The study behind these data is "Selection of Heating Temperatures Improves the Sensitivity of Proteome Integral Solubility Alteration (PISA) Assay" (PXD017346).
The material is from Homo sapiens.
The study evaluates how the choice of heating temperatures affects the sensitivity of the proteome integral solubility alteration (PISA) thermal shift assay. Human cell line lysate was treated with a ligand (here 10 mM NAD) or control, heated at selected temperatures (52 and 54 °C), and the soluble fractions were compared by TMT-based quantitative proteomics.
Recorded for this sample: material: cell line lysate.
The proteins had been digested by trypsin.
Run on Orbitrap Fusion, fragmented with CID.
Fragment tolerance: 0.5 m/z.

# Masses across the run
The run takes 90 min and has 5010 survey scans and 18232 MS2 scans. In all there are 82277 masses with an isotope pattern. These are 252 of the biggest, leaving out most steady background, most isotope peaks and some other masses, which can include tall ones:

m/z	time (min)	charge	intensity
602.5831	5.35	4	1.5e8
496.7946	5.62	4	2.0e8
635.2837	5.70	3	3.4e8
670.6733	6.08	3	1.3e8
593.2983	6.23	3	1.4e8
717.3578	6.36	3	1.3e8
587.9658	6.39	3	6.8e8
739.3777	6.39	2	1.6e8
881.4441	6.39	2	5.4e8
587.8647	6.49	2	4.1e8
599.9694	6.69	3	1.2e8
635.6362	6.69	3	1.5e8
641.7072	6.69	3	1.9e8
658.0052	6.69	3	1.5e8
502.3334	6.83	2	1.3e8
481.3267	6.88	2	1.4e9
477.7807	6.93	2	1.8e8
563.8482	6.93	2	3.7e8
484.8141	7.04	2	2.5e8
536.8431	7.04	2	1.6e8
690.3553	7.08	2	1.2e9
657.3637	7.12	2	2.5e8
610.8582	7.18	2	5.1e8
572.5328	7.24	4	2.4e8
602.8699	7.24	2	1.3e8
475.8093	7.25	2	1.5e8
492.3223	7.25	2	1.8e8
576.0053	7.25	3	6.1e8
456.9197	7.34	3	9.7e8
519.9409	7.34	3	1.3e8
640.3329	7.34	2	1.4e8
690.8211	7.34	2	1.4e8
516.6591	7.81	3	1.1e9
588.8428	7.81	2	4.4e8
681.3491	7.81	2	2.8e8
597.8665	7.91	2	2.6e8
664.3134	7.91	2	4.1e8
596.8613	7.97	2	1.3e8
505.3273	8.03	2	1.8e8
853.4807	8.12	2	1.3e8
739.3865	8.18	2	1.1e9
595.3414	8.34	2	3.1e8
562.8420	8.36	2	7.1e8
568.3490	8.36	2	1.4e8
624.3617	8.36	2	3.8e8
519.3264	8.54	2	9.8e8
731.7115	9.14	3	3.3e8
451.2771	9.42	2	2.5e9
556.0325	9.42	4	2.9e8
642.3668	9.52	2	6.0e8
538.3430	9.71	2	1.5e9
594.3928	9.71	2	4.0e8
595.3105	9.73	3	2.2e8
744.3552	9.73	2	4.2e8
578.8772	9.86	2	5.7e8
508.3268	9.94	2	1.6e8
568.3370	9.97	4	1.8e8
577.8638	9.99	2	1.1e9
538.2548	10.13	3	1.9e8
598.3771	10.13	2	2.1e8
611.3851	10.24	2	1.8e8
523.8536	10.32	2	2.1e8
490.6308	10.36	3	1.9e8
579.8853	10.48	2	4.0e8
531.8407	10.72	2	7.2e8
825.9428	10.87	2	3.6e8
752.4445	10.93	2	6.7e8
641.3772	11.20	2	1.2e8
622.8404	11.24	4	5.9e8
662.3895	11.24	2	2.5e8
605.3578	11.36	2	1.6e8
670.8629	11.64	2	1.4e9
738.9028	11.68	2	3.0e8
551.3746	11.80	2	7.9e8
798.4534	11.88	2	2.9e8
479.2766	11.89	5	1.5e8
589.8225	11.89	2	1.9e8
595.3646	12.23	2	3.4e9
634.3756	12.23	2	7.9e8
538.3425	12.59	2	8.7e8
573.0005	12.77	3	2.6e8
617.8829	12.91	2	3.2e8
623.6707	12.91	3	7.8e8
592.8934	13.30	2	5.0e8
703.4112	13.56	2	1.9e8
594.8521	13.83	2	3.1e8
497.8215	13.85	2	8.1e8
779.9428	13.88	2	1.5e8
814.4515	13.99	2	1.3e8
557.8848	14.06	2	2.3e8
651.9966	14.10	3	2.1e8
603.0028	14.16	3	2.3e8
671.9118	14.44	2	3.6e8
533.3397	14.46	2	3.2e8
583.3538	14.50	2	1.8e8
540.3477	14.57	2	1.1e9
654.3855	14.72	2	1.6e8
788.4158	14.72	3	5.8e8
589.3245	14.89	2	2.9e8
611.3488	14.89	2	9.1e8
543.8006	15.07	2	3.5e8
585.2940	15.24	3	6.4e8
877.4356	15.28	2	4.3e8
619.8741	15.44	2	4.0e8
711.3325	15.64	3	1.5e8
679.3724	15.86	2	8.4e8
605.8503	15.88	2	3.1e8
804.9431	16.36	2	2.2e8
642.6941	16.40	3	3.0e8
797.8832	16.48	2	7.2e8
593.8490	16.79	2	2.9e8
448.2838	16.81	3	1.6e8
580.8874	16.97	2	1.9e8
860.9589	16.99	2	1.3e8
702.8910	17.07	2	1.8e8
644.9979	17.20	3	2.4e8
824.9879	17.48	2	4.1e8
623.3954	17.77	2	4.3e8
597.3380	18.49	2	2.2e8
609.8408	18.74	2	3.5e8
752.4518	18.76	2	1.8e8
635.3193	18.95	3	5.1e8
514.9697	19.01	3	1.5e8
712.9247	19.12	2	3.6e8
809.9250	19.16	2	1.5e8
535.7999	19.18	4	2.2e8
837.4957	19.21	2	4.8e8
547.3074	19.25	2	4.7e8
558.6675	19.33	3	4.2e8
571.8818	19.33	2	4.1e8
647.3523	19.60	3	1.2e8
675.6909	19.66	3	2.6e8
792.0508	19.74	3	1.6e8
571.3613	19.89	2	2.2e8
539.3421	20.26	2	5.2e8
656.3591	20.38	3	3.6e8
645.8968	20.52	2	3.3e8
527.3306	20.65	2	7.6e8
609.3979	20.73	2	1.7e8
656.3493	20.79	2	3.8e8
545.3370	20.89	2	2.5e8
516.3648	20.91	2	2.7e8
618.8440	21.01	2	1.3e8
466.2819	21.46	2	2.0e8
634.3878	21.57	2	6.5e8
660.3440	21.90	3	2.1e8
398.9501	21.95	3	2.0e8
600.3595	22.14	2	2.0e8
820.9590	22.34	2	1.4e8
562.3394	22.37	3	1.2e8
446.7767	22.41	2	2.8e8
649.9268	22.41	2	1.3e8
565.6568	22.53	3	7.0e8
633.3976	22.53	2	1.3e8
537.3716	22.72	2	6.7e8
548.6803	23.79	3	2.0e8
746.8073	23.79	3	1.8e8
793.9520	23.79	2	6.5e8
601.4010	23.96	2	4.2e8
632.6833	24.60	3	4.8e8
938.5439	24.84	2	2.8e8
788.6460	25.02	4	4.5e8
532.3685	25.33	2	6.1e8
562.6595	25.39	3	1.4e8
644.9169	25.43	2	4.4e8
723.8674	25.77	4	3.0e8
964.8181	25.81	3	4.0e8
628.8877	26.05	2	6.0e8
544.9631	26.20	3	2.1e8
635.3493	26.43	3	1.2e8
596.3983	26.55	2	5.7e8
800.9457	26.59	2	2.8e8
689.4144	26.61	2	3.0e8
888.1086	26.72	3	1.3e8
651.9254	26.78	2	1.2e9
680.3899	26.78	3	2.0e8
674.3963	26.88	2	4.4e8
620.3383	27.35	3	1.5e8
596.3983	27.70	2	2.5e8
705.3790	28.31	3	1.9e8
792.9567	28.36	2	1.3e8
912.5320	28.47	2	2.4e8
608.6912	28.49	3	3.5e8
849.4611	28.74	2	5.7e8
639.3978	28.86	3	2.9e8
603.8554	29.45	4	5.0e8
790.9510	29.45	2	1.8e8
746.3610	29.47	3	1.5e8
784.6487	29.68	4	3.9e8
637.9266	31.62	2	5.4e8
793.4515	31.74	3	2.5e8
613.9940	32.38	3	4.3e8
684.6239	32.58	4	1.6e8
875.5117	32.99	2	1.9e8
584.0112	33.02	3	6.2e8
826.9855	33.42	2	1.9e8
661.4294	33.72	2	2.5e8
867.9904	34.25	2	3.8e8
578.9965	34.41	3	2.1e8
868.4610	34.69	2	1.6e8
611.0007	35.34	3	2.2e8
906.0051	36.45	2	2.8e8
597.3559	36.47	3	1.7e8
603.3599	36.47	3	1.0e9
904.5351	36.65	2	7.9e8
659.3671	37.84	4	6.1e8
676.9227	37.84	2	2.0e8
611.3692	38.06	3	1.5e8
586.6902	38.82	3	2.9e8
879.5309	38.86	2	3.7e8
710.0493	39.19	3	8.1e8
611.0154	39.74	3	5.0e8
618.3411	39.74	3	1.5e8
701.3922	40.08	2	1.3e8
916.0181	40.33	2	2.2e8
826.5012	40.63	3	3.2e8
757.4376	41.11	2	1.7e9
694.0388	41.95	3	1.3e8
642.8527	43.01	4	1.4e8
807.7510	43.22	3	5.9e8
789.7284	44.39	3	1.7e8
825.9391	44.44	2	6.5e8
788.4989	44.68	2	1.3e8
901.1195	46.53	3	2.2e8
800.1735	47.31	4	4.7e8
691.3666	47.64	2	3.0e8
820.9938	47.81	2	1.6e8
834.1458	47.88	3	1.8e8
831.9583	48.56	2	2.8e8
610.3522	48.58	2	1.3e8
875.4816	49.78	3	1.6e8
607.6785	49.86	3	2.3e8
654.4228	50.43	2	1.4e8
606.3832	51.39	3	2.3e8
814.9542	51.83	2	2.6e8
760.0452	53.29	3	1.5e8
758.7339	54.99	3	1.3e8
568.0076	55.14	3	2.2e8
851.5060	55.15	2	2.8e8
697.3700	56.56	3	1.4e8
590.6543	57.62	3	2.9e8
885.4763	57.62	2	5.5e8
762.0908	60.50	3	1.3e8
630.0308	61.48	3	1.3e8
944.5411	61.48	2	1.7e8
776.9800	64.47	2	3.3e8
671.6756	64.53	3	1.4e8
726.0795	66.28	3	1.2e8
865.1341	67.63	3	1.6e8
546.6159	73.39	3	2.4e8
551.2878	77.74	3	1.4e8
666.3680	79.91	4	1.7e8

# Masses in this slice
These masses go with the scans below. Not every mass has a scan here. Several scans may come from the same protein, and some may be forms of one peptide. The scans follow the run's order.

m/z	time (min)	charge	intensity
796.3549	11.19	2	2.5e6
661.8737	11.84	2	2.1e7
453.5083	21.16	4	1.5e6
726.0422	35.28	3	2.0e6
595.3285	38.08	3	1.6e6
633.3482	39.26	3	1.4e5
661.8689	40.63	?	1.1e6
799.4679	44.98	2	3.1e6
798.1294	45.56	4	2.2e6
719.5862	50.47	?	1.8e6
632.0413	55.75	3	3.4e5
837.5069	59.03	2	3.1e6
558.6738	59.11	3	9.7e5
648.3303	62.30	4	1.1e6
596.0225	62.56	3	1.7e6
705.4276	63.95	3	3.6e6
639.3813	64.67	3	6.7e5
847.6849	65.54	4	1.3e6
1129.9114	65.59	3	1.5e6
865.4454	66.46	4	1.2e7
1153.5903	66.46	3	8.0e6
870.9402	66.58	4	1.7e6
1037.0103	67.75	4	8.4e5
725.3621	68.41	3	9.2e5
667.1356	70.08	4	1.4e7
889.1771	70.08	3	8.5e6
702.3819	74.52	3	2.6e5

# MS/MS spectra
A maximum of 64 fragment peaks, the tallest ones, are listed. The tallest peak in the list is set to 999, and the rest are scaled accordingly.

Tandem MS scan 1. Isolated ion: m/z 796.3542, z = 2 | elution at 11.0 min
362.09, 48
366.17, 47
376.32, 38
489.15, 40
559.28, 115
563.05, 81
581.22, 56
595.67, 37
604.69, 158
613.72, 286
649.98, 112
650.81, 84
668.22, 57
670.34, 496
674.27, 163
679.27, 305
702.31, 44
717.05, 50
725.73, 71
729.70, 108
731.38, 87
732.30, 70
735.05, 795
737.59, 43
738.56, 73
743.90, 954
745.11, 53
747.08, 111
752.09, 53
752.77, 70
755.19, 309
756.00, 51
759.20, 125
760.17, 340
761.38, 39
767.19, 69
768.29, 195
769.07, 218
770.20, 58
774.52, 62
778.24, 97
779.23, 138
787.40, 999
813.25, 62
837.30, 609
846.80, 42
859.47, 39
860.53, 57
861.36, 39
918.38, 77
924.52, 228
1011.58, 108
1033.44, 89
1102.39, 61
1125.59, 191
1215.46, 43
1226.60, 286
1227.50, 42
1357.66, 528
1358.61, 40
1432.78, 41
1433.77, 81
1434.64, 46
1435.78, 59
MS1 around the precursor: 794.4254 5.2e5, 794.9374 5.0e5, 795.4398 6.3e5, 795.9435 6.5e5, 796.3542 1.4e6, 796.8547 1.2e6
Ions assigned: 366.17 y(3) +MES; 581.22 y(5) +NT; 668.22 y(6) +S; 755.19 y(7) +S; 918.38 y(8) +Y; 1033.44 y(9) +D; 559.28 b(3) +[TMT6plex]-DTL; 674.27 b(4) +D; 837.30 b(5) +Y; 924.52 b(6) +S; 1011.58 b(7) +S; 1125.59 b(8) +N; 1226.60 b(9) +T; 1357.66 b(10) +M; 787.40 parent-H2O^2; 756.00 y(7) 13C; 1227.50 b(9) 13C; 1358.61 b(10) 13C
ID: [TMT6plex]-DTLDYSSNTMES
How sure: very strong, 99%

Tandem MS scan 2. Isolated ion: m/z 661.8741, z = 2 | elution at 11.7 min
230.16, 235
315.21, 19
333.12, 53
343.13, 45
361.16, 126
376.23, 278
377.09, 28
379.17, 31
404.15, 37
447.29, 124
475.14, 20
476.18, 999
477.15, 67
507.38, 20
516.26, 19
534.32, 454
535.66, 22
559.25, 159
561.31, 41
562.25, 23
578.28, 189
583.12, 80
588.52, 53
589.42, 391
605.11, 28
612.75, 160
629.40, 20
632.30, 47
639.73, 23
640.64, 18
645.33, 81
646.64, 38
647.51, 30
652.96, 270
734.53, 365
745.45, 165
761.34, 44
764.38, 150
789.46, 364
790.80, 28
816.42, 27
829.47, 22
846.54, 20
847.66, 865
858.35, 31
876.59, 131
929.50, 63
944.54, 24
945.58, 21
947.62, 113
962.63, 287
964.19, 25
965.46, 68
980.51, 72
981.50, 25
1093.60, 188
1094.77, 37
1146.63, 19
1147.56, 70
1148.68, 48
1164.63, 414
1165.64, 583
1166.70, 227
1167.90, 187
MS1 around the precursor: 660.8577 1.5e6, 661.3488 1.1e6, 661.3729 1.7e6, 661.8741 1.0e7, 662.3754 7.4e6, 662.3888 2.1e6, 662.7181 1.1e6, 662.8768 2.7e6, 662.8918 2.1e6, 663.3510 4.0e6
Ions assigned: 376.23 y(1) +K[TMT6plex]; 447.29 y(2) +A; 534.32 y(3) +S; 734.53 y(5) +AE; 847.66 y(6) +L; 962.63 y(7) +D; 361.16 b(1) +[TMT6plex]-M; 476.18 b(2) +D; 589.42 b(3) +L; 789.46 b(5) +AE; 876.59 b(6) +S; 947.62 b(7) +A; 645.33 y(4)-H2O; 829.47 y(6)-H2O; 944.54 y(7)-H2O; 858.35 b(6)-H2O; 929.50 b(7)-H2O; 561.31 a(3); 652.96 parent-H2O^2; 377.09 y(1) 13C; 477.15 b(2) 13C
ID: [TMT6plex]-MDLAESAK[TMT6plex]
How sure: very strong, 98%

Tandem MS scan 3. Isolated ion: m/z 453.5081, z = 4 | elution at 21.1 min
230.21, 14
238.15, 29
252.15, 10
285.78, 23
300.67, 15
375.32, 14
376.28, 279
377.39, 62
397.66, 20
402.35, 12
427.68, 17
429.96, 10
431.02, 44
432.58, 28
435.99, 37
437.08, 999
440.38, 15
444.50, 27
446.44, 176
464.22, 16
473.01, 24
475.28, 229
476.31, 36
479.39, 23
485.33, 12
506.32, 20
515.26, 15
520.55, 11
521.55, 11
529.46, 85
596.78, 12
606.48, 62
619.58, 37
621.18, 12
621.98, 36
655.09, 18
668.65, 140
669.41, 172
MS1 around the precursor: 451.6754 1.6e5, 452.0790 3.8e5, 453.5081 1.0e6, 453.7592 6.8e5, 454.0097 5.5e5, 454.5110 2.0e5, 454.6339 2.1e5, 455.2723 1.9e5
Ions assigned: 376.28 y(1) +K[TMT6plex]; 475.28 y(2) +V; 238.15 y(2)^2; 506.32 b(2) +[TMT6plex]-FE; 529.46 b(7)^2; 619.58 b(9)^2 +PT[Dehydrated]; 668.65 b(10)^2 +V; 476.31 y(2) 13C
ID: [TMT6plex]-FEDHEGLPT[Dehydrated]VVK[TMT6plex]
How sure: moderate, 80%

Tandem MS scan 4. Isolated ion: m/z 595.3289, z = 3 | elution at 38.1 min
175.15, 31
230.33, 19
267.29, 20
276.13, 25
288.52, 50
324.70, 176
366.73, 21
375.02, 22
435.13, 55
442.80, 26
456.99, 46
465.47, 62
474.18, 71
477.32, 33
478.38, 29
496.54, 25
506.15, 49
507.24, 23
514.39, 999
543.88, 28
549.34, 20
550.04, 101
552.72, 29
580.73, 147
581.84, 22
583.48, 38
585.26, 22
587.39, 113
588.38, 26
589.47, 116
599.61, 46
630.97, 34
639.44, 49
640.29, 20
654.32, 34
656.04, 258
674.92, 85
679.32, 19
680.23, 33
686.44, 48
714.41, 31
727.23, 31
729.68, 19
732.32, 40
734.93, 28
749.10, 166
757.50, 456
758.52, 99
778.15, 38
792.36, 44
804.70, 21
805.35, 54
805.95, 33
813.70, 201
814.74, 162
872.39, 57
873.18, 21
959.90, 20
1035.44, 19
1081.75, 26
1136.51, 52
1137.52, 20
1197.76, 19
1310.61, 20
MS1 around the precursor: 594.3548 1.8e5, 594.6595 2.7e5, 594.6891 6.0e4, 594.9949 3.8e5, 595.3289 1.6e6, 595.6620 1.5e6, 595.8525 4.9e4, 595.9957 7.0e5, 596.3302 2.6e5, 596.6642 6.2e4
Ions assigned: 175.15 y(1) +R; 474.18 y(3) +WL; 587.39 y(4) +L; 686.44 y(5) +V; 757.50 y(6) +A; 872.39 y(7) +D; 1035.44 y(8) +Y; 1136.51 y(9) +T; 324.70 b(3)^2 +[TMT6plex]-FRD; 514.39 b(6)^2 +TYD; 550.04 b(7)^2 +A; 1310.61 b(9) +VL; 656.04 b(9)^2; 749.10 b(10)^2 +W; 805.35 b(11)^2 +L; 732.32 b(4)-NH3; 589.47 parent-H2O^3; 588.38 y(4) 13C; 758.52 y(6) 13C; 1137.52 y(9) 13C
ID: [TMT6plex]-FRDTYDAVLWLR
How sure: very strong, 99%

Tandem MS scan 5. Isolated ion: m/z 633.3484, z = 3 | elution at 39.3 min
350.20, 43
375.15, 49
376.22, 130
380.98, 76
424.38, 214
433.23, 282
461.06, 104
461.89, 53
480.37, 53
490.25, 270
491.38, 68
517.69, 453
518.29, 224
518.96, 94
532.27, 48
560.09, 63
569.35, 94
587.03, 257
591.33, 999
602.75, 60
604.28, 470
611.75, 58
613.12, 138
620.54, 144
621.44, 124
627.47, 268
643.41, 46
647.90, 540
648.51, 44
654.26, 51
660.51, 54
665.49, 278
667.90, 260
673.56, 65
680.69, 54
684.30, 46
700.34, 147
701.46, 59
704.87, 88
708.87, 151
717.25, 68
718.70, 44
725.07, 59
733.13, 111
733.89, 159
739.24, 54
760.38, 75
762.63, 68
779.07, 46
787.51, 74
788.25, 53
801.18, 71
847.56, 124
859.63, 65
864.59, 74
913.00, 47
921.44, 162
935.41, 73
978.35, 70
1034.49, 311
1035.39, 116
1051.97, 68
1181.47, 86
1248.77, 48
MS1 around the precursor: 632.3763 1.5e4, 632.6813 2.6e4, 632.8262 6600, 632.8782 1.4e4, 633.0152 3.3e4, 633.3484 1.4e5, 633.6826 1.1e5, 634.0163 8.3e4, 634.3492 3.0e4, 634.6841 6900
Ions assigned: -
ID: unassigned

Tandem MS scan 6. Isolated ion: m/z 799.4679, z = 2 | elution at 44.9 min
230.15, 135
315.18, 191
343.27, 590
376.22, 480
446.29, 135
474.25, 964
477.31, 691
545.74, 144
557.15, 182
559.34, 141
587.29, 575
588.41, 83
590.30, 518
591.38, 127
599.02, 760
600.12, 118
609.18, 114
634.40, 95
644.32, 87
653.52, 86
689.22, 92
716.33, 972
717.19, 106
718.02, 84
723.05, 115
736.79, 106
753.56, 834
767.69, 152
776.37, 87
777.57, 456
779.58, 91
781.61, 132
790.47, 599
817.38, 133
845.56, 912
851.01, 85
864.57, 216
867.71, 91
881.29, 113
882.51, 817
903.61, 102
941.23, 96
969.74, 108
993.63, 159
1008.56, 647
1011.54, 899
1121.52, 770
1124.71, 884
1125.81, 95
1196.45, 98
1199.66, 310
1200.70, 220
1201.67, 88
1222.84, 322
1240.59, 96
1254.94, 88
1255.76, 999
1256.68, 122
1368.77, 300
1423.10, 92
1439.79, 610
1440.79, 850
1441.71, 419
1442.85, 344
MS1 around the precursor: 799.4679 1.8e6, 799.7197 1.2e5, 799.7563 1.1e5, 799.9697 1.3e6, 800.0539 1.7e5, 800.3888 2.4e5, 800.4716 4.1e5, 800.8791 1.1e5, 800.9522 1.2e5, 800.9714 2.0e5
Ions assigned: 376.22 y(1) +K[TMT6plex]; 477.31 y(2) +T; 590.30 y(3) +L; 753.56 y(4) +Y; 882.51 y(5) +E; 1011.54 y(6) +E; 1124.71 y(7) +I; 1255.76 y(8) +M; 343.27 b(1) +[TMT6plex]-L; 474.25 b(2) +M; 587.29 b(3) +I; 716.33 b(4) +E; 845.56 b(5) +E; 1008.56 b(6) +Y; 1121.52 b(7) +L; 1222.84 b(8) +T; 864.57 y(5)-H2O; 993.63 y(6)-H2O; 315.18 a(1); 446.29 a(2); 559.34 a(3); 790.47 parent-H2O^2; 588.41 b(3) 13C; 591.38 y(3) 13C; 717.19 b(4) 13C; 1125.81 y(7) 13C; 1256.68 y(8) 13C
ID: [TMT6plex]-LMIEEYLTK[TMT6plex]
How sure: very strong, 99%

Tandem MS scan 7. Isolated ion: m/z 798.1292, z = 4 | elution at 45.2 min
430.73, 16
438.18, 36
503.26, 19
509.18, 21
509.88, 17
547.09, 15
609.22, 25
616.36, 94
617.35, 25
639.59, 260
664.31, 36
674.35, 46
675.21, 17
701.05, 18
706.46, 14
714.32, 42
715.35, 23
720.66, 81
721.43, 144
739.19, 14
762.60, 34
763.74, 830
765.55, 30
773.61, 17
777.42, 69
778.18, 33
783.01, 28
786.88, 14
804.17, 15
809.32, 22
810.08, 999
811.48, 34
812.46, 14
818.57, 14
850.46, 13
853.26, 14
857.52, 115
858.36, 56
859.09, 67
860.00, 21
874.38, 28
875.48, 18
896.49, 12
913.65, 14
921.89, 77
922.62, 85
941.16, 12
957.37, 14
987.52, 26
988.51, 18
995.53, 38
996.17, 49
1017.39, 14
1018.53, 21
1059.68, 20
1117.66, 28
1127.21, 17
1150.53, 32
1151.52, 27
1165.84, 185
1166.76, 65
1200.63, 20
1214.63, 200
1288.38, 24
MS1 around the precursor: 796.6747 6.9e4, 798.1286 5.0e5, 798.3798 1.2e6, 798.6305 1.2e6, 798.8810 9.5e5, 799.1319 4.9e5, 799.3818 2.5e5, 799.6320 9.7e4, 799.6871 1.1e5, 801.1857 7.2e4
Ions assigned: 639.59 y(10)^2; 720.66 y(11)^2 +Y; 857.52 y(13)^2 +C[Carbamidomethyl]L; 921.89 y(14)^2 +E; 995.53 y(15)^2 +F; 1059.68 y(16)^2 +Q; 1165.84 y(18)^2 +PD; 616.36 b(3) +[TMT6plex]-C[Carbamidomethyl]IL; 763.74 b(4) +F; 810.08 b(11)-H2O^2 or y(19)^3; 617.35 b(3) 13C
ID: [TMT6plex]-C[Carbamidomethyl]ILFPPDQFEC[Carbamidomethyl]LYPYPVHHPC[Carbamidomethyl]DR
How sure: very strong, 99%

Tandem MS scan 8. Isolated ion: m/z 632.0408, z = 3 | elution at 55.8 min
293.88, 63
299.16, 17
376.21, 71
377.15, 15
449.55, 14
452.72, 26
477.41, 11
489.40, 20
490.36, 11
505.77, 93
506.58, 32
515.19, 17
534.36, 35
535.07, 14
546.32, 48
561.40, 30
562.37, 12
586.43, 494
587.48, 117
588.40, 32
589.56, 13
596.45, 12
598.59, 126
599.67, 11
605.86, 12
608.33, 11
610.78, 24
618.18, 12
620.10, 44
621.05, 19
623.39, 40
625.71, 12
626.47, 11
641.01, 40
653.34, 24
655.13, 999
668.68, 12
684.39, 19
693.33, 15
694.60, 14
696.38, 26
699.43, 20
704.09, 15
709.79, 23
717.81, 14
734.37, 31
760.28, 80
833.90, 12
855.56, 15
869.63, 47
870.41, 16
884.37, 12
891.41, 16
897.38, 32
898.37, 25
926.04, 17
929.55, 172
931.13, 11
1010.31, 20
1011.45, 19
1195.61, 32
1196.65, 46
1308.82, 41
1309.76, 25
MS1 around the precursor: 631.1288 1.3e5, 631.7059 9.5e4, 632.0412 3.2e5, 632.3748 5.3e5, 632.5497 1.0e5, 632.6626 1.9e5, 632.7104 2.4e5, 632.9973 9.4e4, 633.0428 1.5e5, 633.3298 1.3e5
Ions assigned: 376.21 y(1) +K[TMT6plex]; 586.43 y(3) +PL; 293.88 y(3)^2; 734.37 b(4); 897.38 b(5) +Y; 505.77 b(6)^2 +I; 534.36 b(7)^2 +G; 1195.61 b(8) +Q; 598.59 b(8)^2; 1308.82 b(9) +I; 655.13 b(9)^2; 760.28 b(11)^2 +PL; 377.15 y(1) 13C; 587.48 y(3) 13C; 1309.76 b(9) 13C
ID: [TMT6plex]-LDEFYIGQIPLK[TMT6plex]
How sure: very strong, 99%

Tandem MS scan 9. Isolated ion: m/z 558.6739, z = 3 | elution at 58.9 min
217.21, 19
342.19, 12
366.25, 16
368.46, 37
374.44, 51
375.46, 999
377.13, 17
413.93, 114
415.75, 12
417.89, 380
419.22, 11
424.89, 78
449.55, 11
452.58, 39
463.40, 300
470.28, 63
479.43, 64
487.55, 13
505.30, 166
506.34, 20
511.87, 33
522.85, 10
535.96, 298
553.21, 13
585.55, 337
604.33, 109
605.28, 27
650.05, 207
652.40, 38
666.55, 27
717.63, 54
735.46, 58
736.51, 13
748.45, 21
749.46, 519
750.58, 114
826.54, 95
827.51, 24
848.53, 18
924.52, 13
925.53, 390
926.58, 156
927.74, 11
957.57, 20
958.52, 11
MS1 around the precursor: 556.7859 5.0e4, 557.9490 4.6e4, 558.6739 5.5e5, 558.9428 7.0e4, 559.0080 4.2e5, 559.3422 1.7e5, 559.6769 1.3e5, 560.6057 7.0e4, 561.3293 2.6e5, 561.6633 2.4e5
Ions assigned: 505.30 y(2) +EK[TMT6plex]; 652.40 y(3) +F; 749.46 y(4) +P; 375.46 y(4)^2; 848.53 y(5) +V; 424.89 y(5)^2; 826.54 b(5); 413.93 b(5)^2; 925.53 b(6) +V; 463.40 b(6)^2; 511.87 b(7)^2 +P; 585.55 b(8)^2 +F; 650.05 b(9)^2 +E; 506.34 y(2) 13C; 750.58 y(4) 13C; 827.51 b(5) 13C; 926.58 b(6) 13C
ID: [TMT6plex]-IPLLC[Carbamidomethyl]VPFEK[TMT6plex]
How sure: very strong, 99%

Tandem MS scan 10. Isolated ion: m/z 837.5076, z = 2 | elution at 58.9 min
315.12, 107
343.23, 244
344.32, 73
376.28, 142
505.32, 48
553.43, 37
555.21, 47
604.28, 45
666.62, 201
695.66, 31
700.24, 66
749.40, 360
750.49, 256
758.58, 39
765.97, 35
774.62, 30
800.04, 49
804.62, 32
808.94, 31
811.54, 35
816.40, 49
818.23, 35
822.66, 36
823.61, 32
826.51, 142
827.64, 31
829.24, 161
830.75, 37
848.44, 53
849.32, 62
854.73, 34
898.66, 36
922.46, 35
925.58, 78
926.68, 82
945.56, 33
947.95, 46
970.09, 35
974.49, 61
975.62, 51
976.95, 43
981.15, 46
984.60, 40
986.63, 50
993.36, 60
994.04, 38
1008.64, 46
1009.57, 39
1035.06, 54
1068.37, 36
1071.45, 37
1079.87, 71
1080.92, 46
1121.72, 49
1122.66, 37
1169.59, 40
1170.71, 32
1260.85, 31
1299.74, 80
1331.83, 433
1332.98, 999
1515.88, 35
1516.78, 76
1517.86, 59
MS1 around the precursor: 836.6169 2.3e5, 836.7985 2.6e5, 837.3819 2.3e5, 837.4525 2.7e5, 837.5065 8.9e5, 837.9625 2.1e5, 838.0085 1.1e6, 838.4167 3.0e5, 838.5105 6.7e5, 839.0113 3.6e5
The same neutral mass as scan 9, in a different charge state and at about the same time. Shared peaks include that scan's b(5), b(6), y(2), y(4) and y(5).
Ions assigned: 376.28 y(1) +K[TMT6plex]; 505.32 y(2) +E; 749.40 y(4) +PF; 848.44 y(5) +V; 1008.64 y(6) +C[Carbamidomethyl]; 1121.72 y(7) +L; 1331.83 y(9) +PL; 343.23 b(1) +[TMT6plex]-I; 553.43 b(3) +PL; 826.51 b(5) +LC[Carbamidomethyl]; 925.58 b(6) +V; 1169.59 b(8) +PF; 315.12 a(1); 666.62 b(4) or y(9)^2; 829.24 parent-NH3^2; 827.64 b(5) 13C; 1122.66 y(7) 13C; 1170.71 b(8) 13C
ID: [TMT6plex]-IPLLC[Carbamidomethyl]VPFEK[TMT6plex]
How sure: very strong, 99%

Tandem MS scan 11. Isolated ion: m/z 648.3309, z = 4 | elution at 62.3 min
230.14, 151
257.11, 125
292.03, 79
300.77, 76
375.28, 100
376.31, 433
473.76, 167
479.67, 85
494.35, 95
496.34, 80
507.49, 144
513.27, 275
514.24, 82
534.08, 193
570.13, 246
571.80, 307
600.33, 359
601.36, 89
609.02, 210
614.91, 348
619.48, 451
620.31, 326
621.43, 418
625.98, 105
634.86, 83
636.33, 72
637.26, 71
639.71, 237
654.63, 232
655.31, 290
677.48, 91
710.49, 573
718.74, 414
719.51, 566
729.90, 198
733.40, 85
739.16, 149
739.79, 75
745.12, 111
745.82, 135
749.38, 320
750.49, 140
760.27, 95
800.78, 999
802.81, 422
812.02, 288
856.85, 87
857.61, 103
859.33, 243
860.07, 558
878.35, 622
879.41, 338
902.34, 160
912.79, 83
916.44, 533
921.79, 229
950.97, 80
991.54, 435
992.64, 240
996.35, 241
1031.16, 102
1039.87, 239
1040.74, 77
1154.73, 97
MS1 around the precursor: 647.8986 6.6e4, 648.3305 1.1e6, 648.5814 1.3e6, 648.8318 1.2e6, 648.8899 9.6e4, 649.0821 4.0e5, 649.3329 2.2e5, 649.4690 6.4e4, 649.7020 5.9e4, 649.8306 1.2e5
Ions assigned: 376.31 y(1) +K[TMT6plex]; 513.27 y(2) +H; 257.11 y(2)^2; 600.33 y(3) +S; 300.77 y(3)^2; 760.27 y(4) +C[Carbamidomethyl]; 494.35 y(6)^2 +NL; 619.48 y(8)^2 +VE[Cation:Na]; 655.31 y(9)^2 +A; 718.74 y(10)^2 +Q; 479.67 y(10)^3; 800.78 y(11)^2 +Y; 534.08 y(11)^3; 856.85 y(12)^2 +L; 571.80 y(12)^3; 921.79 y(13)^2 +E; 614.91 y(13)^3; 749.38 b(4); 878.35 b(5) +E; 991.54 b(6) +L; 677.48 b(9)^2 +YQA; 802.81 b(11)^2 +VE[Cation:Na]; 859.33 b(12)^2 +N; 916.44 b(13)^2 +L; 496.34 b(6)^2 or y(2)-NH3; 514.24 y(2) 13C; 601.36 y(3) 13C; 750.49 b(4) 13C; 879.41 b(5) 13C; 992.64 b(6) 13C
ID: [TMT6plex]-YNLEELYQAVENLC[Carbamidomethyl]SHK[TMT6plex] with a sodium ion in place of a proton (+21.982 Da) (unlocalised)
How sure: strong, 90%

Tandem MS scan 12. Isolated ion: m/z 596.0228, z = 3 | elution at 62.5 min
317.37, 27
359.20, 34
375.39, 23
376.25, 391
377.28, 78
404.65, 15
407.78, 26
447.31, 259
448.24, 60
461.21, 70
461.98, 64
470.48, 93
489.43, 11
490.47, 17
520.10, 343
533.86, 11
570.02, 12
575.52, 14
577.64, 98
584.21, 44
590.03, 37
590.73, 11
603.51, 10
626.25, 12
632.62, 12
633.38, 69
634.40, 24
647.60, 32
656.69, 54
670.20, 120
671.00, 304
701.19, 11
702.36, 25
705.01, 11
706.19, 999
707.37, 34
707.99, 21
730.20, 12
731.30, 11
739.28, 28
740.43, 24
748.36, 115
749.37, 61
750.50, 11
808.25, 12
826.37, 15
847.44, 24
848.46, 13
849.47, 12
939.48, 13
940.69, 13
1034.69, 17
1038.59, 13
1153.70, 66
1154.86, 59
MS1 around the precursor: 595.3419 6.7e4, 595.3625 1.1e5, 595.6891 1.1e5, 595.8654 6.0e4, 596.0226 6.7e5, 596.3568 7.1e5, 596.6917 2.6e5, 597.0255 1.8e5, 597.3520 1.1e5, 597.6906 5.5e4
Ions assigned: 376.25 y(1) +K[TMT6plex]; 447.31 y(2) +A; 633.38 y(3) +W; 317.37 y(3)^2; 748.36 y(4) +D; 847.44 y(5) +V; 470.48 b(7)^2; 1038.59 b(8) +V; 520.10 b(8)^2; 1153.70 b(9) +D; 577.64 b(9)^2; 670.20 b(10)^2 +W; 706.19 b(11)^2 +A; 590.03 parent-H2O^3; 377.28 y(1) 13C; 448.24 y(2) 13C; 634.40 y(3) 13C; 749.37 y(4) 13C; 848.46 y(5) 13C; 1154.86 b(9) 13C
ID: [TMT6plex]-EPGLLSLVDWAK[TMT6plex]
How sure: very strong, 99%

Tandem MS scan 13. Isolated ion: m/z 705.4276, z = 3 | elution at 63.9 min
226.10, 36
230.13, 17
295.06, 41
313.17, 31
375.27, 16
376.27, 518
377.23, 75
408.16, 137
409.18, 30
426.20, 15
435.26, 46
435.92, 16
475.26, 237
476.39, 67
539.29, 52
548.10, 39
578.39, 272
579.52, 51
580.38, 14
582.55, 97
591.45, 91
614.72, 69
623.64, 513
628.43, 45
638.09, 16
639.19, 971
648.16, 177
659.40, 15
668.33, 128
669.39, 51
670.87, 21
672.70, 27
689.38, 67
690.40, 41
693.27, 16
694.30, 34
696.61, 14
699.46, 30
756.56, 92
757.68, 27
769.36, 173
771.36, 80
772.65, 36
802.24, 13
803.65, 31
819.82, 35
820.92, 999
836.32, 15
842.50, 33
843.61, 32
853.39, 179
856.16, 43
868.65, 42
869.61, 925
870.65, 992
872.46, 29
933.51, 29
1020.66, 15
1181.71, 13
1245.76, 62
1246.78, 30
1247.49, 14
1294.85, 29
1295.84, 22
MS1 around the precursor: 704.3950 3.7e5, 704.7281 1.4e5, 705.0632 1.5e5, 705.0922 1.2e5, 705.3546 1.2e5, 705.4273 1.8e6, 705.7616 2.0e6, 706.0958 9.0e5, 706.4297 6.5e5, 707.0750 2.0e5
Ions assigned: 376.27 y(1) +K[TMT6plex]; 578.39 y(3) +CV; 933.51 y(6) +IIE; 1020.66 y(7) +S; 1245.76 y(9) +PQ; 623.64 y(9)^2; 628.43 b(4); 756.56 b(6) +AG; 869.61 b(7) +I; 548.10 b(9)^2 +PQ; 1181.71 b(10) +S; 591.45 b(10)^2; 1294.85 b(11) +I; 648.16 b(11)^2; 769.36 b(13)^2 +IE; 820.92 b(14)^2 +C; 689.38 y(4)-H2O; 582.55 b(10)-H2O^2; 639.19 b(11)-H2O^2; 377.23 y(1) 13C; 579.52 y(3) 13C; 757.68 b(6) 13C; 1246.78 y(9) 13C; 1295.84 b(11) 13C
ID: [TMT6plex]-AITIAGIPQSIIECVK[TMT6plex]
How sure: very strong, 99%

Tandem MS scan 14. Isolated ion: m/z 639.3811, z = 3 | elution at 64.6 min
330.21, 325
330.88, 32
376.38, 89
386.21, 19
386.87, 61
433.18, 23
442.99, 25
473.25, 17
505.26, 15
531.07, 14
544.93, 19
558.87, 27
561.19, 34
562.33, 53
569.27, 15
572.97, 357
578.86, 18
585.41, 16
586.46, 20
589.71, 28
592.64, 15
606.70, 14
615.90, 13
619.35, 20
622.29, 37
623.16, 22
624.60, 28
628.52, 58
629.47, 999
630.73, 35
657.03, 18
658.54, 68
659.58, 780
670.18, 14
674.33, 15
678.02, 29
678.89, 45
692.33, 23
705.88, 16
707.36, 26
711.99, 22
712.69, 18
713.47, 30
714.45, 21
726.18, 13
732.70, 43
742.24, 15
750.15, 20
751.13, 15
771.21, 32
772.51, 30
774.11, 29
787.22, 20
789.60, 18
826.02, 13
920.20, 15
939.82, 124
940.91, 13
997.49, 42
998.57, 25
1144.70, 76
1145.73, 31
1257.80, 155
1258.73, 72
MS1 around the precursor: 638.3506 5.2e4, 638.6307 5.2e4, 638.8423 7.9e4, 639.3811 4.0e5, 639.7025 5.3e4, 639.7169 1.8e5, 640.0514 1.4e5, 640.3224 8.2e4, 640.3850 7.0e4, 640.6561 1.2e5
Ions assigned: 376.38 y(1) +K[TMT6plex]; 562.33 y(2) +W; 659.58 y(3) +P; 330.21 y(3)^2; 772.51 y(4) +I; 386.87 y(4)^2; 442.99 b(6)^2; 997.49 b(7) +L; 1144.70 b(8) +F; 572.97 b(8)^2; 1257.80 b(9) +I; 629.47 b(9)^2; 678.02 b(10)^2 +P; 998.57 b(7) 13C; 1145.73 b(8) 13C; 1258.73 b(9) 13C
ID: [TMT6plex]-EIISDPLFIPWK[TMT6plex]
How sure: very strong, 99%

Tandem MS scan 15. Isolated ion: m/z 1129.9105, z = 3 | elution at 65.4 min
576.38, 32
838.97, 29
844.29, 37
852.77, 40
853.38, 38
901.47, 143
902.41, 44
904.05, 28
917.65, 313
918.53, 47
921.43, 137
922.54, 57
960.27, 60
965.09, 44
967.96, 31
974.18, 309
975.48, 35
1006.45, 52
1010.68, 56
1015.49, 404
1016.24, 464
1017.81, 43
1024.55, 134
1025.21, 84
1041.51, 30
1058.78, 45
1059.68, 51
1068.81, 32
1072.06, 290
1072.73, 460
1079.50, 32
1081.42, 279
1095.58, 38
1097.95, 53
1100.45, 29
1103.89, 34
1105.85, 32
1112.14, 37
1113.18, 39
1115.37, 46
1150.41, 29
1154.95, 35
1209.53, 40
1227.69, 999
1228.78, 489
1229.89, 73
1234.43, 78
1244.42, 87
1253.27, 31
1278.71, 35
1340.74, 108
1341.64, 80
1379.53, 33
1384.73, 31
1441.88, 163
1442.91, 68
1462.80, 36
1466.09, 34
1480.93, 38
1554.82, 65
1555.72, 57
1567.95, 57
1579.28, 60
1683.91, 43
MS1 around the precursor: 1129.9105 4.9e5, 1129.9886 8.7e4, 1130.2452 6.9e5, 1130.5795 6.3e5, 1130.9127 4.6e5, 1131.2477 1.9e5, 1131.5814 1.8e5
Ions assigned: 901.47 y(8); 1227.69 y(11) +PND; 1340.74 y(12) +I; 1441.88 y(13) +T; 1554.82 y(14) +L; 1683.91 y(15) +E; 921.43 b(6); 1079.50 b(8) +AS; 1278.71 b(10) +AQ; 917.65 b(15)^2; 974.18 b(16)^2 +L; 1024.55 b(17)^2 +T; 1081.42 b(18)^2 +I; 1244.42 b(21)^2 +PND; 1209.53 y(11)-H2O; 1015.49 b(17)-H2O^2; 1072.06 b(18)-H2O^2; 902.41 y(8) 13C; 922.54 b(6) 13C; 1228.78 y(11) 13C; 1341.64 y(12) 13C; 1442.91 y(13) 13C; 1555.72 y(14) 13C
ID: [TMT6plex]-GYWGLDASAQTTSHELTIPNDLIGC[Carbamidomethyl]IIGR
How sure: very strong, 99%

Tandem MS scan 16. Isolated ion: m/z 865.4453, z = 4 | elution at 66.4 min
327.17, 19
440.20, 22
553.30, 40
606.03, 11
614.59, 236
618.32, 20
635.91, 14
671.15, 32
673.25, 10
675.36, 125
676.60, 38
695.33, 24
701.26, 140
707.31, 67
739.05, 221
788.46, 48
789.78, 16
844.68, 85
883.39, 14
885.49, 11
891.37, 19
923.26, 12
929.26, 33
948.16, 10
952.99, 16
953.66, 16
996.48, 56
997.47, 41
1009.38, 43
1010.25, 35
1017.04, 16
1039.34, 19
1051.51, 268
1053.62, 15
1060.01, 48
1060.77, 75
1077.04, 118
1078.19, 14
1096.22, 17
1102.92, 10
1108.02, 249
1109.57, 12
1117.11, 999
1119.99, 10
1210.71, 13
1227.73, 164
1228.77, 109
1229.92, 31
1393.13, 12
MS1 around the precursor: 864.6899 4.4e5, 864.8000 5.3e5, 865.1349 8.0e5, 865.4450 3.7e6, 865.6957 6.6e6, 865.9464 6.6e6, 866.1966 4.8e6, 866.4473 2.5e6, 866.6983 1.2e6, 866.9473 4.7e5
Ions assigned: 675.36 y(6); 788.46 y(7) +I; 1227.73 y(11); 614.59 y(11)^2; 671.15 y(12)^2 +I; 707.31 b(4); 1009.38 b(17)^2; 1060.01 b(18)^2 +T; 440.20 y(4)-H2O; 1051.51 b(18)-NH3^2 or b(18)-H2O^2; 1108.02 b(19)-NH3^2 or b(19)-H2O^2; 1228.77 y(11) 13C
ID: [TMT6plex]-GYWAGLDASAQTTSHELTIPNDLIGC[Carbamidomethyl]IIGR
How sure: strong, 90%

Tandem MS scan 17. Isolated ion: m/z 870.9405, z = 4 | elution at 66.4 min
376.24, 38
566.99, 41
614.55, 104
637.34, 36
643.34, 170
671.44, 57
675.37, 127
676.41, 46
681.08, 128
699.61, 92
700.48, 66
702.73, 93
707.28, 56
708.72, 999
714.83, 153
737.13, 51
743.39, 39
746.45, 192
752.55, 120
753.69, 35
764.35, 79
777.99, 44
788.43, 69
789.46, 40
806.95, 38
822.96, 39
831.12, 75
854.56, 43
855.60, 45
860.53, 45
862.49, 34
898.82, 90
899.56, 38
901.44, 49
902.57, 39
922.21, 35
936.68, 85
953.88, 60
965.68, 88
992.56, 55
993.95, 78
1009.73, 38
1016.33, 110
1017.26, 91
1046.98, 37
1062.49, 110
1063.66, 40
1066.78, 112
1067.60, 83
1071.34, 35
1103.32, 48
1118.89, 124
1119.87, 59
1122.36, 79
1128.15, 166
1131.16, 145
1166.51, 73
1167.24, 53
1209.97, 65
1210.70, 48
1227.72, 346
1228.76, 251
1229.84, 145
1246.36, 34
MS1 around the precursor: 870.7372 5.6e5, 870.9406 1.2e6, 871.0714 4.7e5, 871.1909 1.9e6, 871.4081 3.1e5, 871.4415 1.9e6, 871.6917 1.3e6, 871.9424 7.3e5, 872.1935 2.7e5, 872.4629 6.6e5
Against scan 16, the neutral mass is about 21.98 Da heavier. The peaks in common include that scan's b(4), y(6), y(7), y(11) and y(11)^2.
Ions assigned: 675.37 y(6); 788.43 y(7) +I; 901.44 y(8) +L; 1227.72 y(11) +PND; 614.55 y(11)^2; 922.21 y(16)^2; 965.68 y(17)^2 +S; 1066.78 y(19)^2 +TT; 707.28 b(4); 764.35 b(5) +G; 992.56 b(7) +LD; 746.45 b(5)-H2O; 1016.33 y(18)^2 or y(9); 1062.49 b(18)-NH3^2 or b(18)-H2O^2; 1118.89 b(19)-H2O^2 or b(19)-NH3^2; 676.41 y(6) 13C; 789.46 y(7) 13C; 1228.76 y(11) 13C
ID: [TMT6plex]-GYWAGLDASAQTTSHELTIPNDLIGC[Carbamidomethyl]IIGR plus a sodium ion in place of a proton (+21.982 Da), site not determined
How sure: strong, 90%

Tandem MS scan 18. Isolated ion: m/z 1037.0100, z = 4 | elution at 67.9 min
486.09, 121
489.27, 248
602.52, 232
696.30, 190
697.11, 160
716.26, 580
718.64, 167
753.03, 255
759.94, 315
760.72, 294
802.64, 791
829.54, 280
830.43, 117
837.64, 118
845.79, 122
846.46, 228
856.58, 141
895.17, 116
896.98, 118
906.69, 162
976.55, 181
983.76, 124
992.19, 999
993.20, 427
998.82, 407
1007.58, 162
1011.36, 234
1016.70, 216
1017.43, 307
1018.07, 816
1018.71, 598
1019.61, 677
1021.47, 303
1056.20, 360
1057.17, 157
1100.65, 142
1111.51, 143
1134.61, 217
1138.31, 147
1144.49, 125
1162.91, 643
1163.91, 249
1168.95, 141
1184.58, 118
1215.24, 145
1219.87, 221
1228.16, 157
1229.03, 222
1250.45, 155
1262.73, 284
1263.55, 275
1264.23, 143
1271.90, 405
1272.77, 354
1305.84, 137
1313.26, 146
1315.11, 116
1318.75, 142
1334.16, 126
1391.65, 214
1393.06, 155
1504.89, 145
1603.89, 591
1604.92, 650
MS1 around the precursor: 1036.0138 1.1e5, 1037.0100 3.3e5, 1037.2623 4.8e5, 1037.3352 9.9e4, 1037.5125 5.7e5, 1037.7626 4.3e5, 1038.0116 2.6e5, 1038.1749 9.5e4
Ions assigned: 489.27 y(4); 602.52 y(5) +I; 716.26 y(6) +N; 829.54 y(7) +I; 976.55 y(8) +F; 1134.61 y(10) +TG; 759.94 y(14)^2; 992.19 y(18)^2; 1056.20 y(19)^2 +Q; 1162.91 y(21)^2 +NV; 1228.16 y(22)^2 +M; 1271.90 y(23)^2 +S; 856.58 b(6); 1019.61 b(7) +Y; 1262.73 b(9) +NE; 1391.65 b(10) +E; 1504.89 b(11) +L; 1603.89 b(12) +V; 802.64 b(12)^2; 1018.07 b(16)^2; 830.43 y(7) 13C; 1263.55 b(9) 13C; 1604.92 b(12) 13C
ID: [TMT6plex]-ESPLSLYNEELVSMNVQGDYEPTDATGFININSLR
How sure: very strong, 99%

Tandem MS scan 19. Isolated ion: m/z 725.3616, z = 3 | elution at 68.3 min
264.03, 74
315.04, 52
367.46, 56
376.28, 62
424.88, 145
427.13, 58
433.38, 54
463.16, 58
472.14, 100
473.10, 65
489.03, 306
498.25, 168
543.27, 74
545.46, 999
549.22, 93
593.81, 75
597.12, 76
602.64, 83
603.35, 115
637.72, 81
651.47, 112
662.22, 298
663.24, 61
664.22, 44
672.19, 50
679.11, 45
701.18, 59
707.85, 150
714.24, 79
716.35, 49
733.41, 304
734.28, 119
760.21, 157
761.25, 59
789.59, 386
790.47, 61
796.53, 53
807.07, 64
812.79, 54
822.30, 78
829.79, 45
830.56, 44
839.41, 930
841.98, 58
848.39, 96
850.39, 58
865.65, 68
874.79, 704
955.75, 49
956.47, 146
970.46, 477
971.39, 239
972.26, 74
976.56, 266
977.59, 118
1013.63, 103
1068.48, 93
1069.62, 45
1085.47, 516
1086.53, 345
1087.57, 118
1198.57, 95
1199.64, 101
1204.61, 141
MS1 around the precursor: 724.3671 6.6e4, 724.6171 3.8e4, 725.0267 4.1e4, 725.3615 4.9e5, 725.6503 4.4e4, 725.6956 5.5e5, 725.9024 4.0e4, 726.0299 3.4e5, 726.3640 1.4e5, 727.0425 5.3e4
Ions assigned: 264.03 y(2) +NM; 427.13 y(3) +Y; 498.25 y(4) +A; 597.12 y(5) +V; 760.21 y(6) +Y; 970.46 y(8) +PI; 1085.47 y(9) +D; 1198.57 y(10) +L; 549.22 b(3) +[TMT6plex]-DGF; 662.22 b(4) +L; 733.41 b(5) +A; 848.39 b(6) +D; 424.88 b(6)^2; 976.56 b(7) +Q; 489.03 b(7)^2; 545.46 b(8)^2 +L; 1204.61 b(9) +D; 602.64 b(9)^2; 651.47 b(10)^2 +P; 707.85 b(11)^2 +I; 789.59 b(12)^2 +Y; 839.41 b(13)^2 +V; 874.79 b(14)^2 +A; 956.47 b(15)^2 +Y; 1068.48 y(9)-NH3; 593.81 b(9)-H2O^2; 663.24 b(4) 13C; 734.28 b(5) 13C; 761.25 y(6) 13C; 971.39 y(8) 13C; 977.59 b(7) 13C; 1069.62 y(9)-NH3 13C; 1086.53 y(9) 13C
ID: [TMT6plex]-DGFLADQLDPIYVAYNM
How sure: very strong, 99%

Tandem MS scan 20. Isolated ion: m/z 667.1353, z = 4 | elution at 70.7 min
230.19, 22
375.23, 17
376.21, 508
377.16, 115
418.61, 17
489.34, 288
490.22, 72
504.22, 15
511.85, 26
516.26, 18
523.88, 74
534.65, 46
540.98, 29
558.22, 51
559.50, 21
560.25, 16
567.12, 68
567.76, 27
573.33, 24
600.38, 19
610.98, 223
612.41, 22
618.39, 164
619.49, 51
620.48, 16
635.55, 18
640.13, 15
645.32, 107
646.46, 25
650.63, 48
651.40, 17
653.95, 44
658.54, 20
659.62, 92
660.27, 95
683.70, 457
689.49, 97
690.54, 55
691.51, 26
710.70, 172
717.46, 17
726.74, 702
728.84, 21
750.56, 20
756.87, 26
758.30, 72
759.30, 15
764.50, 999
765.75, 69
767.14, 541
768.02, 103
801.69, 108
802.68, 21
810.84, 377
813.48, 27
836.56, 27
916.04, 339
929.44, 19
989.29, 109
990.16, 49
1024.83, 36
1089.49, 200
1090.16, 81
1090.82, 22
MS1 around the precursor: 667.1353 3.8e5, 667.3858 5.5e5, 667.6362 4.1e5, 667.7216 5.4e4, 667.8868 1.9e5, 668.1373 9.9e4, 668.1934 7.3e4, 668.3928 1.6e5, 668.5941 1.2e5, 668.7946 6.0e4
Ions assigned: 376.21 y(1) +K[TMT6plex]; 489.34 y(2) +L; 618.39 y(3) +E; 689.49 y(4) +A; 836.56 y(5) +F; 523.88 y(7)^2 +PL; 653.95 b(9)^2; 710.70 b(10)^2 +I; 767.14 b(11)^2 +I; 810.84 b(12)^2 +S; 989.29 b(15)^2 +PLF; 1024.83 b(16)^2 +A; 1089.49 b(17)^2 +E; 612.41 b(3)-H2O; 801.69 b(12)-H2O^2; 645.32 b(9)-NH3^2 or b(9)-H2O^2; 377.16 y(1) 13C; 490.22 y(2) 13C; 619.49 y(3) 13C; 690.54 y(4) 13C
ID: [TMT6plex]-RPFSQC[Carbamidomethyl]LSTIISPLFAELK[TMT6plex]
How sure: very strong, 99%

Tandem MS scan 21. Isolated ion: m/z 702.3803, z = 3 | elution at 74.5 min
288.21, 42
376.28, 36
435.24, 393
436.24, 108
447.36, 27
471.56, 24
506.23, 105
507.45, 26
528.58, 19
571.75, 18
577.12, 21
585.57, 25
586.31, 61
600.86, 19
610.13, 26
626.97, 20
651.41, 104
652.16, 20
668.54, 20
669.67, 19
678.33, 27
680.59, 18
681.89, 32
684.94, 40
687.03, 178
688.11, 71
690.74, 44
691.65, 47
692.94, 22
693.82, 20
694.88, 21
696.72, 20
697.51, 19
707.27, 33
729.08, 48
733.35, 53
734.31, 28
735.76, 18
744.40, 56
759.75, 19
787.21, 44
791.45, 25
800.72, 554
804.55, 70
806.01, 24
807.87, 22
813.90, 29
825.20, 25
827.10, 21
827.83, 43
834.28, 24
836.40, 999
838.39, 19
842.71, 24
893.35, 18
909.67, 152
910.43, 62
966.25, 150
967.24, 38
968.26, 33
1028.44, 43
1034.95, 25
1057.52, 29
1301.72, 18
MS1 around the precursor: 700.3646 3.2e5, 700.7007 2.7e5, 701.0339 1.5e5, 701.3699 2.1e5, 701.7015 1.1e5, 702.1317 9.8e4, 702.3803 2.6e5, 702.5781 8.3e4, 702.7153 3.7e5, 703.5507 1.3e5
Ions assigned: 288.21 y(2) +IR; 435.24 y(3) +F; 506.23 y(4) +A; 733.35 y(6) +NL; 804.55 y(7) +A; 678.33 b(4); 1057.52 b(7) +TYD; 1301.72 b(9) +LM; 651.41 b(9)^2; 687.03 b(10)^2 +A; 800.72 b(12)^2 +NL; 836.40 b(13)^2 +A; 909.67 b(14)^2 +F; 966.25 b(15)^2 +I; 436.24 y(3) 13C; 734.31 y(6) 13C
ID: [TMT6plex]-AITYTYDLMANLAFIR
How sure: strong, 90%

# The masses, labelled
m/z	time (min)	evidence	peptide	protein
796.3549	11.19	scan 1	[TMT6plex]-DTLDYSSNTMES	CARS1
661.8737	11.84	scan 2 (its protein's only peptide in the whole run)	[TMT6plex]-MDLAESAK[TMT6plex]	ELP4 (rests on one peptide)
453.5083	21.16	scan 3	[TMT6plex]-FEDHEGLPT[Dehydrated]VVK[TMT6plex] (uncertain)	CARS1, if the peptide is right
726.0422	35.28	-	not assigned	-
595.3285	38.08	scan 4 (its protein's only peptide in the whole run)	[TMT6plex]-FRDTYDAVLWLR	SMC5 (rests on one peptide)
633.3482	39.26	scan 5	not assigned	-
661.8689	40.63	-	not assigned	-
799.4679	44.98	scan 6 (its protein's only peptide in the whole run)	[TMT6plex]-LMIEEYLTK[TMT6plex]	BAG3 (rests on one peptide)
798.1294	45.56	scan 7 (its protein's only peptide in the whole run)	[TMT6plex]-C[Carbamidomethyl]ILFPPDQFEC[Carbamidomethyl]LYPYPVHHPC[Carbamidomethyl]DR	HIF1AN (rests on one peptide)
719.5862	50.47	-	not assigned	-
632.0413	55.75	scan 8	[TMT6plex]-LDEFYIGQIPLK[TMT6plex]	SETD1A
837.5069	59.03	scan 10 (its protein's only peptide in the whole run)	[TMT6plex]-IPLLC[Carbamidomethyl]VPFEK[TMT6plex]	TRAPPC9 (rests on one peptide)
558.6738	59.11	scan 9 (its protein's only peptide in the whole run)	[TMT6plex]-IPLLC[Carbamidomethyl]VPFEK[TMT6plex]	TRAPPC9 (rests on one peptide)
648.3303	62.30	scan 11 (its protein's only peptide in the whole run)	[TMT6plex]-YNLEELYQAVENLC[Carbamidomethyl]SHK[TMT6plex] and a sodium ion in place of a proton (+21.982 Da), position not fixed by the fragments	CUL4A (rests on one peptide)
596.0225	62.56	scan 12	[TMT6plex]-EPGLLSLVDWAK[TMT6plex]	SETD1A
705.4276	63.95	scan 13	[TMT6plex]-AITIAGIPQSIIECVK[TMT6plex]	PCBP2
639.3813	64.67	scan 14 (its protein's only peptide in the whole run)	[TMT6plex]-EIISDPLFIPWK[TMT6plex]	FBH1 (rests on one peptide)
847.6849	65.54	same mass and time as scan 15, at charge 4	[TMT6plex]-GYWGLDASAQTTSHELTIPNDLIGC[Carbamidomethyl]IIGR	PCBP2
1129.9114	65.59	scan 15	[TMT6plex]-GYWGLDASAQTTSHELTIPNDLIGC[Carbamidomethyl]IIGR	PCBP2
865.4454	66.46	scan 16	[TMT6plex]-GYWAGLDASAQTTSHELTIPNDLIGC[Carbamidomethyl]IIGR	a variant or close relative of PCBP2
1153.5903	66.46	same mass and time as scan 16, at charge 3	[TMT6plex]-GYWAGLDASAQTTSHELTIPNDLIGC[Carbamidomethyl]IIGR	a variant or close relative of PCBP2
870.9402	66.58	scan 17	[TMT6plex]-GYWAGLDASAQTTSHELTIPNDLIGC[Carbamidomethyl]IIGR with a sodium ion in place of a proton (+21.982 Da) (unlocalised)	a variant or close relative of PCBP2
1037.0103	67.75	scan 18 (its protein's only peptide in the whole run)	[TMT6plex]-ESPLSLYNEELVSMNVQGDYEPTDATGFININSLR	ASS1 (rests on one peptide)
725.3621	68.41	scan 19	[TMT6plex]-DGFLADQLDPIYVAYNM	DIP2A (or a close relative)
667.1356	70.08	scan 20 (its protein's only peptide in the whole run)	[TMT6plex]-RPFSQC[Carbamidomethyl]LSTIISPLFAELK[TMT6plex]	STK24 (rests on one peptide)
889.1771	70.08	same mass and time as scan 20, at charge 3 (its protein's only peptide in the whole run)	[TMT6plex]-RPFSQC[Carbamidomethyl]LSTIISPLFAELK[TMT6plex]	STK24 (rests on one peptide)
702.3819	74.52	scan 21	[TMT6plex]-AITYTYDLMANLAFIR	TTC19

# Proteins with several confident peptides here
- Scans 8 and 12: 2 peptides of Histone-lysine N-methyltransferase SETD1A (SETD1A, O15047). These scans cover residues 83-94 and 857-868 of its 1707 residues.
- Scans 13, 15, 16 and 17: 3 peptides of Poly(rC)-binding protein 2 (PCBP2, Q15366) or of its close relatives.